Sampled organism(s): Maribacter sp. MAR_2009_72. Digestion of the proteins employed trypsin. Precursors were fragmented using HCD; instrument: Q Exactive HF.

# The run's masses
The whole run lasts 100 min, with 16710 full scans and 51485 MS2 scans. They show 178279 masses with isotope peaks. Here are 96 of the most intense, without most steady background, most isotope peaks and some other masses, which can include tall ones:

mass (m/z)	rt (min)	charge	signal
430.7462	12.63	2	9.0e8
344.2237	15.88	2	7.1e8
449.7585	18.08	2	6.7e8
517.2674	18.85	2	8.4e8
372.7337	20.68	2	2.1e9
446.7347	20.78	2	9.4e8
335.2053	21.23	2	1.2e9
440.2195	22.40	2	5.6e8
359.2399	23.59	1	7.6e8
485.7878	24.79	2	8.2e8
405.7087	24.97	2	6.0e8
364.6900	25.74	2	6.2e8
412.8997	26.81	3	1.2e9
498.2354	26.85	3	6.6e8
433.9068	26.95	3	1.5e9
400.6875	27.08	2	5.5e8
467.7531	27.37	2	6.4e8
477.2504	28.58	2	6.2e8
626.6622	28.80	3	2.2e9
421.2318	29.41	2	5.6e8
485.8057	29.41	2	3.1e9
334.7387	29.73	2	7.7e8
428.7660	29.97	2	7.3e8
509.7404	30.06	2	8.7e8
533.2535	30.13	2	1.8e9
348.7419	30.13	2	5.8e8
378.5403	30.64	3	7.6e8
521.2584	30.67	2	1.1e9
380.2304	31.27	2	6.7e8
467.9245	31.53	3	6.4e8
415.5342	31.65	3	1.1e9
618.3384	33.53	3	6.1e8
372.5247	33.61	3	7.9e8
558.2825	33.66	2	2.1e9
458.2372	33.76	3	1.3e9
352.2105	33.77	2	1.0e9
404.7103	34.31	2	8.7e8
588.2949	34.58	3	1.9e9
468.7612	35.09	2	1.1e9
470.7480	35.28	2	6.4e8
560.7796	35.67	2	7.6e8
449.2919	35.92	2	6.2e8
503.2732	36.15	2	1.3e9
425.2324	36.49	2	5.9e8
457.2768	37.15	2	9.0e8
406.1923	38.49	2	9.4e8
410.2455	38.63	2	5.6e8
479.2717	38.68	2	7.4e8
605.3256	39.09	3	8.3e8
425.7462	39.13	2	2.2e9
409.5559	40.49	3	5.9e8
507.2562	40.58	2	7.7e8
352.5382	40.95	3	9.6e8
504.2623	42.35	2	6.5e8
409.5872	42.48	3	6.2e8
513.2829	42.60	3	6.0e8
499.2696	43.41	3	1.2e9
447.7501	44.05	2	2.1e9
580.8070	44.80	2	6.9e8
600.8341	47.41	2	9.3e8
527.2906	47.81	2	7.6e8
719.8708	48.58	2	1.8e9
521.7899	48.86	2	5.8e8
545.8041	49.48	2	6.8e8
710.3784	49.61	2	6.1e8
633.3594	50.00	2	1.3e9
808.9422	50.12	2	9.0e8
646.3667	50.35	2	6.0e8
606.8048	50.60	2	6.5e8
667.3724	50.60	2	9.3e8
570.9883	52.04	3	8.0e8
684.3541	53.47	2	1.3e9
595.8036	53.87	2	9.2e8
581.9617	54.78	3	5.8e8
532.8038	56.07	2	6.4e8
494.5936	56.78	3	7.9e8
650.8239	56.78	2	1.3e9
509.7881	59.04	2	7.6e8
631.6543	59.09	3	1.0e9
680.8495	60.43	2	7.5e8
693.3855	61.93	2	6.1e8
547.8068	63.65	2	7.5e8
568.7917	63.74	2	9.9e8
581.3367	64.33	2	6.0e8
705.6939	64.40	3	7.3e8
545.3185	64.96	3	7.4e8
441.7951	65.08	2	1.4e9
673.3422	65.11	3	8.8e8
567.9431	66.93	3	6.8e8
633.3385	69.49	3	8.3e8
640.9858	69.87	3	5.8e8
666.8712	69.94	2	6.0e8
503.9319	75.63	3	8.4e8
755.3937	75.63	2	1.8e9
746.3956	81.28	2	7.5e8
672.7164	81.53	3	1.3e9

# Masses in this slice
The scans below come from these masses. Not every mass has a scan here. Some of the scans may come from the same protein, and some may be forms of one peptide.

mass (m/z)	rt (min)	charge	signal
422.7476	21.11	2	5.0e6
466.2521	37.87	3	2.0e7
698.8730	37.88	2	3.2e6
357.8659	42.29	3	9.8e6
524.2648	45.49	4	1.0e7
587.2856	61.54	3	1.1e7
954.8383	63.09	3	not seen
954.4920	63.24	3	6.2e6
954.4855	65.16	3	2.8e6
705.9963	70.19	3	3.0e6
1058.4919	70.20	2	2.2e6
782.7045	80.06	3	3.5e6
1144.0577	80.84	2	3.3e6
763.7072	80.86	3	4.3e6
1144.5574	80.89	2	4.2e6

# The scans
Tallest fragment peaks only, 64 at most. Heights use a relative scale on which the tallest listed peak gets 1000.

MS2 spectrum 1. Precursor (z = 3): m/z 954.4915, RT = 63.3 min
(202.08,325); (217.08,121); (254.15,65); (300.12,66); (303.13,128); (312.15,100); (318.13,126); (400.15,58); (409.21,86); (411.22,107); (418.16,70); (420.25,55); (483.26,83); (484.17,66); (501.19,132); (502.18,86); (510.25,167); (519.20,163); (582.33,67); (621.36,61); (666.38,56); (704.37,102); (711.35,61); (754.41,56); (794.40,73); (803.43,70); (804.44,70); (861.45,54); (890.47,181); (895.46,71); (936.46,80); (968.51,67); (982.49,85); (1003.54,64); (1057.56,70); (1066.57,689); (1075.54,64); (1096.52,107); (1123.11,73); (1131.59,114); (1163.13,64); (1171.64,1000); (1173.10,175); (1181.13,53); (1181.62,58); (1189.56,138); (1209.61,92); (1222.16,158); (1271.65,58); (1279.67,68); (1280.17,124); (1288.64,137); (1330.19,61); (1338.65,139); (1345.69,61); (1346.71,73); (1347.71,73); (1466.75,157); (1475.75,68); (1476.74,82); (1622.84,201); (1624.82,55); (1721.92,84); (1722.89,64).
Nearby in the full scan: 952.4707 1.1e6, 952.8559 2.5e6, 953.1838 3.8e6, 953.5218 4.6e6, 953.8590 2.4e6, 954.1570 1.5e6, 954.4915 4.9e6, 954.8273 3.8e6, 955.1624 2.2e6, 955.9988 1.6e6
Top hit: SNTDTPLPVDVVGVKELNSTGQVTFDK as its M+1 isotope
ID confidence: confident, 99%
Other possibilities: nothing close
Annotation: y(22)^2 = 1171.64 | y(20)^2 = 1066.57 | b(2) = 202.08 | y(15) = 1622.84 | y(4) = 510.25 | b(5) = 519.20 | y(23)^2 = 1222.16 | y(13) = 1466.75 | y(12) = 1338.65 | b(5)-18 = 501.19 | b(3) = 303.13 | internal-TDT = 318.13 | y(24)^2+i = 1280.17 | internal-TD = 217.08 | y(10) = 1096.52 | internal-PVDV = 411.22 | internal-PVD = 312.15 | y(11) = 1209.61 | b(5)-17 = 502.18 | y(3) = 409.21 | y(9) = 982.49 | y(16) = 1721.92 | y(21)^2 = 1123.11 | y(7) = 794.40 | y(8) = 895.46 | b(4) = 418.16 | y(20)-18^2 = 1057.56 | y(24)^2 = 1279.67 | y(18)^2 = 968.51 | internal-TDT-18 = 300.12 | y(22)-17^2 = 1163.13 | internal-PLPVDV = 621.36 | y(25)^2 = 1330.19 | b(4)-18 = 400.15 | y(16)^2 = 861.45

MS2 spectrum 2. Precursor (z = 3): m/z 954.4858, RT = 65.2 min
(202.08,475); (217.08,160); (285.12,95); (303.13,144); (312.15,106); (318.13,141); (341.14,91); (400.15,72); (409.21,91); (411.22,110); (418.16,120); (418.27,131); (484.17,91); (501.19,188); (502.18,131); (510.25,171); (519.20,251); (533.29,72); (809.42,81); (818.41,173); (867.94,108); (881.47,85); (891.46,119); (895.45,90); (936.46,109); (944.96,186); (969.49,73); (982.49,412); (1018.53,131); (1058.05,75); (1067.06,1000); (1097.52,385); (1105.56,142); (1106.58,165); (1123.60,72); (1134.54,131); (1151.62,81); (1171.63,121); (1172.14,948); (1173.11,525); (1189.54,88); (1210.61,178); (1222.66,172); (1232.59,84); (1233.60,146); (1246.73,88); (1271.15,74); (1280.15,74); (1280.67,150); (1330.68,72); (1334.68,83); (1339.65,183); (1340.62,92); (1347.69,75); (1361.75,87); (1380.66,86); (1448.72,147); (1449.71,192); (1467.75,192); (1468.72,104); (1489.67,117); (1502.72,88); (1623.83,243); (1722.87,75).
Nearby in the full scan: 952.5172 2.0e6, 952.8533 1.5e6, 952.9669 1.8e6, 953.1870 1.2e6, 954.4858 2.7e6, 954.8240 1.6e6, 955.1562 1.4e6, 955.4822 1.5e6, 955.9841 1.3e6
Top hit: SNTDTPLPVDVVGVKELN(deam)STGQVTFDK
ID confidence: confident, 99%
Other possibilities: nothing close
Annotation: y(20)^2 = 1067.06 | y(22)^2 = 1172.14 | b(2) = 202.08 | y(9) = 982.49 | y(10) = 1097.52 | b(5) = 519.20 | y(15) = 1623.83 | y(13)-18 = 1449.71 | y(13) = 1467.75 | b(5)-18 = 501.19 | y(12) = 1339.65 | y(11) = 1210.61 | y(23)^2 = 1222.66 | y(4) = 510.25 | internal-TD = 217.08 | b(3) = 303.13 | internal-TDT = 318.13 | b(5)-17 = 502.18 | y(19)^2 = 1018.53 | b(4) = 418.16 | internal-PVDV = 411.22 | internal-PVD = 312.15 | b(3)-18 = 285.12 | y(3) = 409.21 | y(8) = 895.45 | y(20)-18^2 = 1058.05 | y(16) = 1722.87 | y(24)^2 = 1280.15 | y(24)-18^2 = 1271.15 | y(21)^2 = 1123.60 | b(4)-18 = 400.15 | y(25)^2 = 1330.68

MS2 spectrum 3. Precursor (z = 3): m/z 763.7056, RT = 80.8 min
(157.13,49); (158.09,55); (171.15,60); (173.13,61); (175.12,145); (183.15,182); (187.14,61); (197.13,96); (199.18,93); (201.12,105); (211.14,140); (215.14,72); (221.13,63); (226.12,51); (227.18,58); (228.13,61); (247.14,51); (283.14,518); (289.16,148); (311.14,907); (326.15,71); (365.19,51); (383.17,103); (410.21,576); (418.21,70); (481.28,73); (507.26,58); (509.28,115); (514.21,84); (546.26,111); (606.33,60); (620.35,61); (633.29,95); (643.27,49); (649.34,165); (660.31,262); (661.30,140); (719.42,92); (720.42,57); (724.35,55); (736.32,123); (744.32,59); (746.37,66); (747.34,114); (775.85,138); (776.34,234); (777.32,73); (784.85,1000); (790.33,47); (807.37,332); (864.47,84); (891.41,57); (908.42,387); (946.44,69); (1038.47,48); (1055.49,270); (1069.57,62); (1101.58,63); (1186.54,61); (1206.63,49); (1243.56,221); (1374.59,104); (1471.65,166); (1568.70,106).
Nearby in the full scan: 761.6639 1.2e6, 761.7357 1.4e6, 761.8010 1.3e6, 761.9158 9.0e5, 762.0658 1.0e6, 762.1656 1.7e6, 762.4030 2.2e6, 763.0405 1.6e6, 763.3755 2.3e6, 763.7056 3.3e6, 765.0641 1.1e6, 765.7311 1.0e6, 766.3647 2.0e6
Top hit: YFVVPIPPMGMFTFNQENR as its M+2 isotope
ID confidence: confident, 99%
Other possibilities: nothing close
Annotation: y(13)^2 = 784.85 | b(2) = 311.14 | b(3) = 410.21 | a(2) = 283.14 | y(7) = 908.42 | y(6) = 807.37 | y(8) = 1055.49 | y(5) = 660.31 | y(13)-17^2 = 776.34 | y(10) = 1243.56 | internal-PI-28 = 183.15 | y(12) = 1471.65 | y(2) = 289.16 | y(1) = 175.12 | internal-PI = 211.14 | y(13)-18^2 = 775.85 | y(12)^2 = 736.32 | b(4) = 509.28 | y(4) = 546.26 | y(13) = 1568.70 | y(11) = 1374.59 | internal-PPMG = 383.17 | internal-VP = 197.13 | b(6) = 719.42 | internal-PPMGM = 514.21 | a(4) = 481.28 | internal-PPM = 326.15 | y(3) = 418.21 | b(10) = 1101.58 | y(9) = 1186.54 | b(5) = 606.33 | y(1)-17 = 158.09 | internal-FV = 247.14 | y(5)-17 = 643.27 | y(8)-17 = 1038.47

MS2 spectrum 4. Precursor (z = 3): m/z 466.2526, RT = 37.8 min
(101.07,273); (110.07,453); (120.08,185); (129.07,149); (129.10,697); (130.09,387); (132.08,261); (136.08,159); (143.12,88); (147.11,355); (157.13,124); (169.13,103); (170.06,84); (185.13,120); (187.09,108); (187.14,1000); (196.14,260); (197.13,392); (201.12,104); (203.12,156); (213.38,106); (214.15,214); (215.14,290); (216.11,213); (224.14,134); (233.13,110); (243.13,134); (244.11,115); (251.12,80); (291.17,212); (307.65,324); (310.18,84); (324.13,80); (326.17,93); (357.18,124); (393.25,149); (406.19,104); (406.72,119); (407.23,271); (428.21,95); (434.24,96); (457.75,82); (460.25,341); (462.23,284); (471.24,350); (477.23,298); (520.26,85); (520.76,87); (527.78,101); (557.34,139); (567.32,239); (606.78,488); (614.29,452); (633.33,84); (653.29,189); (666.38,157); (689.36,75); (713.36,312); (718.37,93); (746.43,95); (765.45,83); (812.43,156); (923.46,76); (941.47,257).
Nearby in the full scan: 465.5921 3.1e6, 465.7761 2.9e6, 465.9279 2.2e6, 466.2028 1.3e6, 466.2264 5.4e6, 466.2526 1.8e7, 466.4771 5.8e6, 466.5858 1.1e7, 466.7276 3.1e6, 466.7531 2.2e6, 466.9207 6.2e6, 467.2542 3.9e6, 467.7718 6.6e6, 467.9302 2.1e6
Top hit: QLTIEVVHADGSK
ID confidence: confident, 99%
Other possibilities: nothing close
Annotation: internal-LT-28 = 187.14 | y(1)-18 = 129.10 | H immonium = 110.07 | y(6) = 614.29 | internal-LT-18 = 197.13 | y(1)-17 = 130.09 | y(1) = 147.11 | y(9)^2 = 471.24 | parent-18^3 = 460.25 | y(6)^2 = 307.65 | y(7) = 713.36 | y(5) = 477.23 | internal-LT = 215.14 | y(9)-18^2 = 462.23 | a(1) = 101.07 | y(9) = 941.47 | b(5)-18 = 567.32 | a(2) = 214.15 | y(3) = 291.17 | b(6)-18 = 666.38 | y(8) = 812.43 | b(2)-18 = 224.14 | internal-IE = 243.13 | y(7)^2 = 357.18 | y(8)^2 = 406.72 | y(4) = 406.19 | y(10)^2 = 527.78 | b(3)-17 = 326.17 | b(7)-18 = 765.45 | internal-HAD = 324.13 | y(9)-18 = 923.46

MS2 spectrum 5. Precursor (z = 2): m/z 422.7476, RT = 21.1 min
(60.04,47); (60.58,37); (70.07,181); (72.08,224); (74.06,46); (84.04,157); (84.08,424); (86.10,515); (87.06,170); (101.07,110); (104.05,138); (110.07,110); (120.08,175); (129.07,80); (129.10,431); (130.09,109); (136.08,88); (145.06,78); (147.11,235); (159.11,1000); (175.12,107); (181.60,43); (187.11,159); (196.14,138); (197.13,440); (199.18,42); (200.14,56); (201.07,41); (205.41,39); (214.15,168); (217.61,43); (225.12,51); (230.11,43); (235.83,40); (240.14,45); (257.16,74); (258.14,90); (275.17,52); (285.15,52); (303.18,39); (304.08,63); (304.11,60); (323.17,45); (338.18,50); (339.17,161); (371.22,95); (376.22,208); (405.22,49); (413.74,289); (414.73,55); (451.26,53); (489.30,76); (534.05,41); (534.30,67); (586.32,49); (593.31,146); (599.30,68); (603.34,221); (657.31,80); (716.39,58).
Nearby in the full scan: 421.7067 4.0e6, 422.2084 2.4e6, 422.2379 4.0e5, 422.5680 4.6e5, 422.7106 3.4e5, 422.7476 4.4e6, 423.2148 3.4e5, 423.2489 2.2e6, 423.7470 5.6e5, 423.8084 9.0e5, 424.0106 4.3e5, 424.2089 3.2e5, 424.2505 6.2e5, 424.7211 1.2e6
Top hit: QINLTQK
ID confidence: fairly confident, 95%
Other possibilities: nothing close
Annotation: L/I immonium = 86.10 | y(1)-18 = 129.10 | K-17 immonium = 84.08 | parent-18^2 = 413.74 | y(1) = 147.11 | y(5) = 603.34 | y(3) = 376.22 | N immonium = 87.06 | a(2) = 214.15 | b(3)-17 = 339.17 | Q-17 immonium = 84.04 | a(1) = 101.07 | y(1)-17 = 130.09 | y(2)-17 = 258.14 | y(4) = 489.30 | y(2)-18 = 257.16 | b(4)-18 = 451.26 | y(2) = 275.17 | b(2)-17 = 225.12 | b(3)-18 = 338.18 | y(5)-17 = 586.32 | T immonium = 74.06

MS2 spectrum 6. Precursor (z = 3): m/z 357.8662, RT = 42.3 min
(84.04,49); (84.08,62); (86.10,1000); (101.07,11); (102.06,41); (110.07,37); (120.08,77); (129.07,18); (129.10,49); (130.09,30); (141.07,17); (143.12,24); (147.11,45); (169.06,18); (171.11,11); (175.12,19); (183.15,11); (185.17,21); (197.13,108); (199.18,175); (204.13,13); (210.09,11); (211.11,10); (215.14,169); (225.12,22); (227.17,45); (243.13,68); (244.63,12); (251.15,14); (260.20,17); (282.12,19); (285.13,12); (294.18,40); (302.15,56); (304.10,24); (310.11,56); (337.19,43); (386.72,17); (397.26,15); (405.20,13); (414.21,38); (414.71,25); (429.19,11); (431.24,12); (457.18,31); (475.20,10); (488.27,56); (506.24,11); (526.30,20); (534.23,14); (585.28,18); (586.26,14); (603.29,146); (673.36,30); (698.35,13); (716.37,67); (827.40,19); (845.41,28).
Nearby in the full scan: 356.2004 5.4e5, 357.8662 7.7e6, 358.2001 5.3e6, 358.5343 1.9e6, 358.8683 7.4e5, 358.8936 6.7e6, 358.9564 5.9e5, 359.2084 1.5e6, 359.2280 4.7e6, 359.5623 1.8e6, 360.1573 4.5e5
Top hit: EGLVFEHLK
ID confidence: confident, 99%
Other possibilities: nothing close
Annotation: L/I immonium = 86.10 | F immonium = 120.08 | K-17 immonium = 84.08 | E-18 immonium = 84.04 | y(1)-18 = 129.10 | y(1) = 147.11 | y(5)^2 = 337.19 | a(1) = 102.06 | H immonium = 110.07 | y(1)-17 = 130.09 | y(5) = 673.36 | internal-GL-28 = 143.12 | y(4) = 526.30 | b(2)-18 = 169.06 | y(6)^2 = 386.72 | y(2) = 260.20 | y(3) = 397.26 | internal-HL = 251.15 | internal-GL = 171.11

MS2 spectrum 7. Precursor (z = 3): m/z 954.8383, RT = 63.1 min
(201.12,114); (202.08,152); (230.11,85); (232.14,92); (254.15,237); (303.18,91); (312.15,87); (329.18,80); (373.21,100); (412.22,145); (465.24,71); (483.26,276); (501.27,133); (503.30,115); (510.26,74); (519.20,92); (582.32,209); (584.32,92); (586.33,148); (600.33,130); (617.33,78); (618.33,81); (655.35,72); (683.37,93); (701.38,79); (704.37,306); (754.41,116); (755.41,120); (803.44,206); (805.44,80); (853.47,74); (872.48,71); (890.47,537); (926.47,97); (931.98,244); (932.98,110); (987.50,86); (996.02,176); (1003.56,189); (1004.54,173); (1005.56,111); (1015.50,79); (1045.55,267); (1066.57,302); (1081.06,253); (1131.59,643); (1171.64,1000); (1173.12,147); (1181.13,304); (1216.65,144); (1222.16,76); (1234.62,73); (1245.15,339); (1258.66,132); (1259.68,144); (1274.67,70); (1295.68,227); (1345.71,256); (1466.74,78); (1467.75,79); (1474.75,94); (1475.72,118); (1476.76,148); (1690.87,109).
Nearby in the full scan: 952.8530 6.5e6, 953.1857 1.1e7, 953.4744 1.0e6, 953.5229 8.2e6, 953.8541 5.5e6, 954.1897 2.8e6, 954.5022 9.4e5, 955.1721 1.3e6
Top hit: SNTDTPLPVDVVGVKELNSTGQVTFDK as its M+2 isotope
ID confidence: tentative, 60%
Other possibilities: nothing close
Annotation: y(22)^2 = 1171.64 | y(20)^2 = 1066.57 | b(2) = 202.08 | b(5) = 519.20 | y(13)+i = 1467.75 | y(13) = 1466.74 | y(23)^2 = 1222.16 | y(4) = 510.26

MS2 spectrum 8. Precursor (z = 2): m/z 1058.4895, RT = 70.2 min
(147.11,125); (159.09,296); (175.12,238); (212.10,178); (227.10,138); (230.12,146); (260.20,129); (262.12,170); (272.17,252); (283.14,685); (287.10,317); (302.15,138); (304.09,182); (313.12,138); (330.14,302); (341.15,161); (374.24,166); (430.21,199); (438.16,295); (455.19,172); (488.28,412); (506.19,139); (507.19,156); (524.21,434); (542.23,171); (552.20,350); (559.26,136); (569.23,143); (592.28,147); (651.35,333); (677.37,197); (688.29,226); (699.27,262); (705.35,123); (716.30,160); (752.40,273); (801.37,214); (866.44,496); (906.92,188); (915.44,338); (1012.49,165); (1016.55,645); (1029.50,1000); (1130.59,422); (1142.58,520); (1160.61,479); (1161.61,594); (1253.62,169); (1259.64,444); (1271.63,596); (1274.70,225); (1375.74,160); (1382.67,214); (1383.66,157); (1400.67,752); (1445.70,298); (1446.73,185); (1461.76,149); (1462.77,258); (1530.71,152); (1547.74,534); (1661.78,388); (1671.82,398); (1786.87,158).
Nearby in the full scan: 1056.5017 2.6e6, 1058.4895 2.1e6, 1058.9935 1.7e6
Top hit: DGNPANFEEIYNTYNNLK
ID confidence: confident, 99%
Other possibilities: nothing close
Annotation: y(8) = 1029.50 | y(11) = 1400.67 | internal-NPA = 283.14 | y(10) = 1271.63 | y(12) = 1547.74 | y(9) = 1142.58 | y(7) = 866.44 | y(4) = 488.28 | y(13) = 1661.78 | b(6)-17 = 552.20 | y(15)^2 = 915.44 | y(5) = 651.35 | b(3) = 287.10 | b(5)-17 = 438.16 | y(6) = 752.40 | b(7)-17 = 699.27 | internal-PANFEE = 688.29 | y(11)-18 = 1382.67 | internal-PANF = 430.21 | y(15)-17^2 = 906.92 | internal-NP = 212.10 | b(5) = 455.19 | internal-YNTY = 542.23 | internal-NF = 262.12 | y(10)-18 = 1253.62 | y(3) = 374.24 | y(8)-17 = 1012.49 | b(7) = 716.30 | y(11)-17 = 1383.66 | y(12)-17 = 1530.71 | b(6) = 569.23 | y(2) = 260.20 | y(1) = 147.11

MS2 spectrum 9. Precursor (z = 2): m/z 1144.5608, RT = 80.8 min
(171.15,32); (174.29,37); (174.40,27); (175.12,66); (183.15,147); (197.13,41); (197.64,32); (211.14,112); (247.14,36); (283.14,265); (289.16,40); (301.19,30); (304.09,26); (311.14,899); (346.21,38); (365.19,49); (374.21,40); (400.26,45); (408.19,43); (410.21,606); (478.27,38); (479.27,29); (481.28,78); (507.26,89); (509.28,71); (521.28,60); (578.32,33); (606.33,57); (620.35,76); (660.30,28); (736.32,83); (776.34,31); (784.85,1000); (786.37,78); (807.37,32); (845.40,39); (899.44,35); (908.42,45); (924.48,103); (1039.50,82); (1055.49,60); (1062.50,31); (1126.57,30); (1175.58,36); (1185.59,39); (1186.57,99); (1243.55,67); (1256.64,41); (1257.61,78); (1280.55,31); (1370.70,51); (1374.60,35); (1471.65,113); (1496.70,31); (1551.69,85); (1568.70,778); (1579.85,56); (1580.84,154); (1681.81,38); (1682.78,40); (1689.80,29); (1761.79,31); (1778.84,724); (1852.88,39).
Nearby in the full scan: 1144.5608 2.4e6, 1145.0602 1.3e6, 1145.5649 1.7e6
Top hit: YFVVPIPPMGMFTFNQENR as its M+1 isotope
ID confidence: confident, 99%
Other possibilities: nothing close
Annotation: y(13)^2 = 784.85 | b(2) = 311.14 | y(13) = 1568.70 | y(15) = 1778.84 | b(3) = 410.21 | a(2) = 283.14 | internal-PI-28 = 183.15 | y(12) = 1471.65 | internal-PI = 211.14 | y(12)^2 = 736.32 | a(4) = 481.28 | b(4) = 509.28 | y(10) = 1243.55 | y(1) = 175.12 | y(8) = 1055.49 | b(5) = 606.33 | y(7) = 908.42 | internal-VP = 197.13 | y(2) = 289.16 | b(16)-17 = 1852.88 | internal-FVV = 346.21 | internal-FV = 247.14 | y(11) = 1374.60 | y(6) = 807.37 | y(13)-17^2 = 776.34 | y(15)-17 = 1761.79 | y(5) = 660.30

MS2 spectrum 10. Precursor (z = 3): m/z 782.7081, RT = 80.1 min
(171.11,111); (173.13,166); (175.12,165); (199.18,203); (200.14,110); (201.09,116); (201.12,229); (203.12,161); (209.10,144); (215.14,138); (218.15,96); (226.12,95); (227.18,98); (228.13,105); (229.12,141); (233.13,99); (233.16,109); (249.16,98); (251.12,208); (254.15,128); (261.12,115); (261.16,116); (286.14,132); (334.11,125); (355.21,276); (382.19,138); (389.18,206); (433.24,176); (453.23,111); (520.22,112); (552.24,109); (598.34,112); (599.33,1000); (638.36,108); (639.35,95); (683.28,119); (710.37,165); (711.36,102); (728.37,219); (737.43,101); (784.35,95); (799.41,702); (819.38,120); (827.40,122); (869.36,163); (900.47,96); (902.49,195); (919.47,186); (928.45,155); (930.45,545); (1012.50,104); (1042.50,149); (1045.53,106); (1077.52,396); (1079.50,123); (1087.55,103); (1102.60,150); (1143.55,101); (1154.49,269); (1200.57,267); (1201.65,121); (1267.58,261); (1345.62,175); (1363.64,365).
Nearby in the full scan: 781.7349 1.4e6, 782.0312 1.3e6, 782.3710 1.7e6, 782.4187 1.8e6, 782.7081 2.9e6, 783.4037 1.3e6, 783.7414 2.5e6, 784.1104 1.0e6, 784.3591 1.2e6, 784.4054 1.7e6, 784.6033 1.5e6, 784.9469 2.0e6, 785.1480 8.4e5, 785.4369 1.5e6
Top hit: YPYQMWLDGLFMAEPFHAK as its M+2 isotope
ID confidence: confident, 99%
Other possibilities: nothing close
Annotation: y(5) = 599.33 | y(7) = 799.41 | y(8) = 930.45 | y(9) = 1077.52 | y(3) = 355.21 | b(9) = 1154.49 | b(10) = 1267.58 | y(2)-17 = 201.12 | y(6) = 728.37 | internal-PYQ = 389.18 | y(12)-17 = 1345.62 | y(6)-18 = 710.37 | b(6) = 869.36 | y(17)^2 = 1042.50 | internal-HA = 209.10 | internal-LD = 229.12 | internal-PFH = 382.19 | internal-LDG = 286.14 | b(5) = 683.28 | internal-LF = 261.16 | internal-AE = 201.09 | b(2) = 261.12 | internal-PYQM = 520.22 | internal-PFHA = 453.23 | internal-GL = 171.11 | y(2)-18 = 200.14 | b(4) = 552.24 | internal-LF-28 = 233.16 | a(2) = 233.13 | y(2) = 218.15

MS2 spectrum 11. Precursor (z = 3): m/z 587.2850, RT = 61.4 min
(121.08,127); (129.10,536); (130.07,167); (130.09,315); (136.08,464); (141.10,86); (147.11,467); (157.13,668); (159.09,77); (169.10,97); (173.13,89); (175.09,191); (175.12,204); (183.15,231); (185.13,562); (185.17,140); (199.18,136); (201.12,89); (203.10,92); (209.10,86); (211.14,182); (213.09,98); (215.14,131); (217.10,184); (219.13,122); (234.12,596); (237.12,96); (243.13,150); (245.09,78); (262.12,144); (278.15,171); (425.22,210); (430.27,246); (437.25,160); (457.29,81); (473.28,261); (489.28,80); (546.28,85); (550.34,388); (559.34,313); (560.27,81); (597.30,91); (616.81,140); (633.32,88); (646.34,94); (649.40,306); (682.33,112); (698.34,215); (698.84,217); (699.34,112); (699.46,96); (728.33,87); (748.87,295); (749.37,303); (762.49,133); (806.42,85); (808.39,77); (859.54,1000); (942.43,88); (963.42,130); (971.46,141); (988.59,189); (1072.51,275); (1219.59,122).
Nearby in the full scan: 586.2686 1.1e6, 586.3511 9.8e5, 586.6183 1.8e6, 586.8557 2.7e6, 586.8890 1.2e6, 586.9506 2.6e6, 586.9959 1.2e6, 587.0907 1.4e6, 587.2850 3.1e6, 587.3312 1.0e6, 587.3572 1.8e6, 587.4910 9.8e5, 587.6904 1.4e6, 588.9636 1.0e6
Top hit: NFTYLRPYYDFMK as its M+2 isotope
ID confidence: confident, 99%
Other possibilities: nothing close
Annotation: a(2) = 234.12 | y(1)-18 = 129.10 | y(1) = 147.11 | Y immonium = 136.08 | y(1)-17 = 130.09 | y(11)^2+i = 749.37 | y(11)^2 = 748.87 | y(10)^2+i = 698.84 | y(10)^2 = 698.34 | y(3) = 425.22 | y(2) = 278.15 | b(2) = 262.12 | y(9)^2 = 616.81 | y(7) = 963.42 | y(8)^2 = 560.27 | b(2)-17 = 245.09

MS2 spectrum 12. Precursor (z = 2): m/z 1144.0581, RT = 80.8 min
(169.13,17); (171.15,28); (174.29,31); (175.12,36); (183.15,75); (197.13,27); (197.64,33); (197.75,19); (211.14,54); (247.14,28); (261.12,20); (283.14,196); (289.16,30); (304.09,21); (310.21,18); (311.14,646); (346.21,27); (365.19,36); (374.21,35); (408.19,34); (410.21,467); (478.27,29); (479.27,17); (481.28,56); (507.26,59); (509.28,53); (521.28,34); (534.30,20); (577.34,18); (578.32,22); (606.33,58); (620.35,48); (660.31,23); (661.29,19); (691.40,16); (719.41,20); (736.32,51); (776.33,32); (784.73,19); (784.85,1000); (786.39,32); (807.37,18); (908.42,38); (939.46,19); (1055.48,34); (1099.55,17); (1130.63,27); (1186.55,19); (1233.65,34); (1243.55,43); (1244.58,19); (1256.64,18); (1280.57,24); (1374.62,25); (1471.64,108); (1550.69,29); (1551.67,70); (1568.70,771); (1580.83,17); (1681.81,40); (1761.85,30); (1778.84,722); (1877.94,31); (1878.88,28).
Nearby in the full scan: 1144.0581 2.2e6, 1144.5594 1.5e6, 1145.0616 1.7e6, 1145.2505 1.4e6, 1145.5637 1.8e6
Top hit: YFVVPIPPMGMFTFNQENR
ID confidence: confident, 99%
Other possibilities: nothing close
Annotation: y(13)^2 = 784.85 | y(13) = 1568.70 | y(15) = 1778.84 | b(2) = 311.14 | b(3) = 410.21 | a(2) = 283.14 | y(12) = 1471.64 | internal-PI-28 = 183.15 | y(13)-17 = 1551.67 | b(5) = 606.33 | a(4) = 481.28 | internal-PI = 211.14 | b(4) = 509.28 | y(12)^2 = 736.32 | y(10) = 1243.55 | y(7) = 908.42 | y(1) = 175.12 | y(8) = 1055.48 | y(13)-17^2 = 776.33 | y(2) = 289.16 | y(13)-18 = 1550.69 | internal-FV = 247.14 | internal-VP = 197.13 | internal-FVV = 346.21 | y(5) = 660.31 | b(6) = 719.41 | y(9) = 1186.55 | y(16)^2 = 939.46 | internal-PPMGMF = 661.29 | y(6) = 807.37 | internal-VPI = 310.21 | internal-VP-28 = 169.13

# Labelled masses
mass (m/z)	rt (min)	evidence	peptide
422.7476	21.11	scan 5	QINLTQK
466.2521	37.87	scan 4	QLTIEVVHADGSK
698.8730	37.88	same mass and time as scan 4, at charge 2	QLTIEVVHADGSK
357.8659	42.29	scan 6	EGLVFEHLK
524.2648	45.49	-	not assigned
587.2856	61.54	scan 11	NFTYLRPYYDFMK as its M+2 isotope
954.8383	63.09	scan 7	SNTDTPLPVDVVGVKELNSTGQVTFDK as its M+2 isotope (uncertain)
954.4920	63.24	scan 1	SNTDTPLPVDVVGVKELNSTGQVTFDK as its M+1 isotope
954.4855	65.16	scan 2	SNTDTPLPVDVVGVKELN(deam)STGQVTFDK
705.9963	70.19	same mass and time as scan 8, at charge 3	DGNPANFEEIYNTYNNLK
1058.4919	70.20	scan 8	DGNPANFEEIYNTYNNLK
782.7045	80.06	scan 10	YPYQMWLDGLFMAEPFHAK as its M+2 isotope
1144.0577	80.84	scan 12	YFVVPIPPMGMFTFNQENR
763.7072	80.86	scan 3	YFVVPIPPMGMFTFNQENR as its M+2 isotope
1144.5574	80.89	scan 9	YFVVPIPPMGMFTFNQENR as its M+1 isotope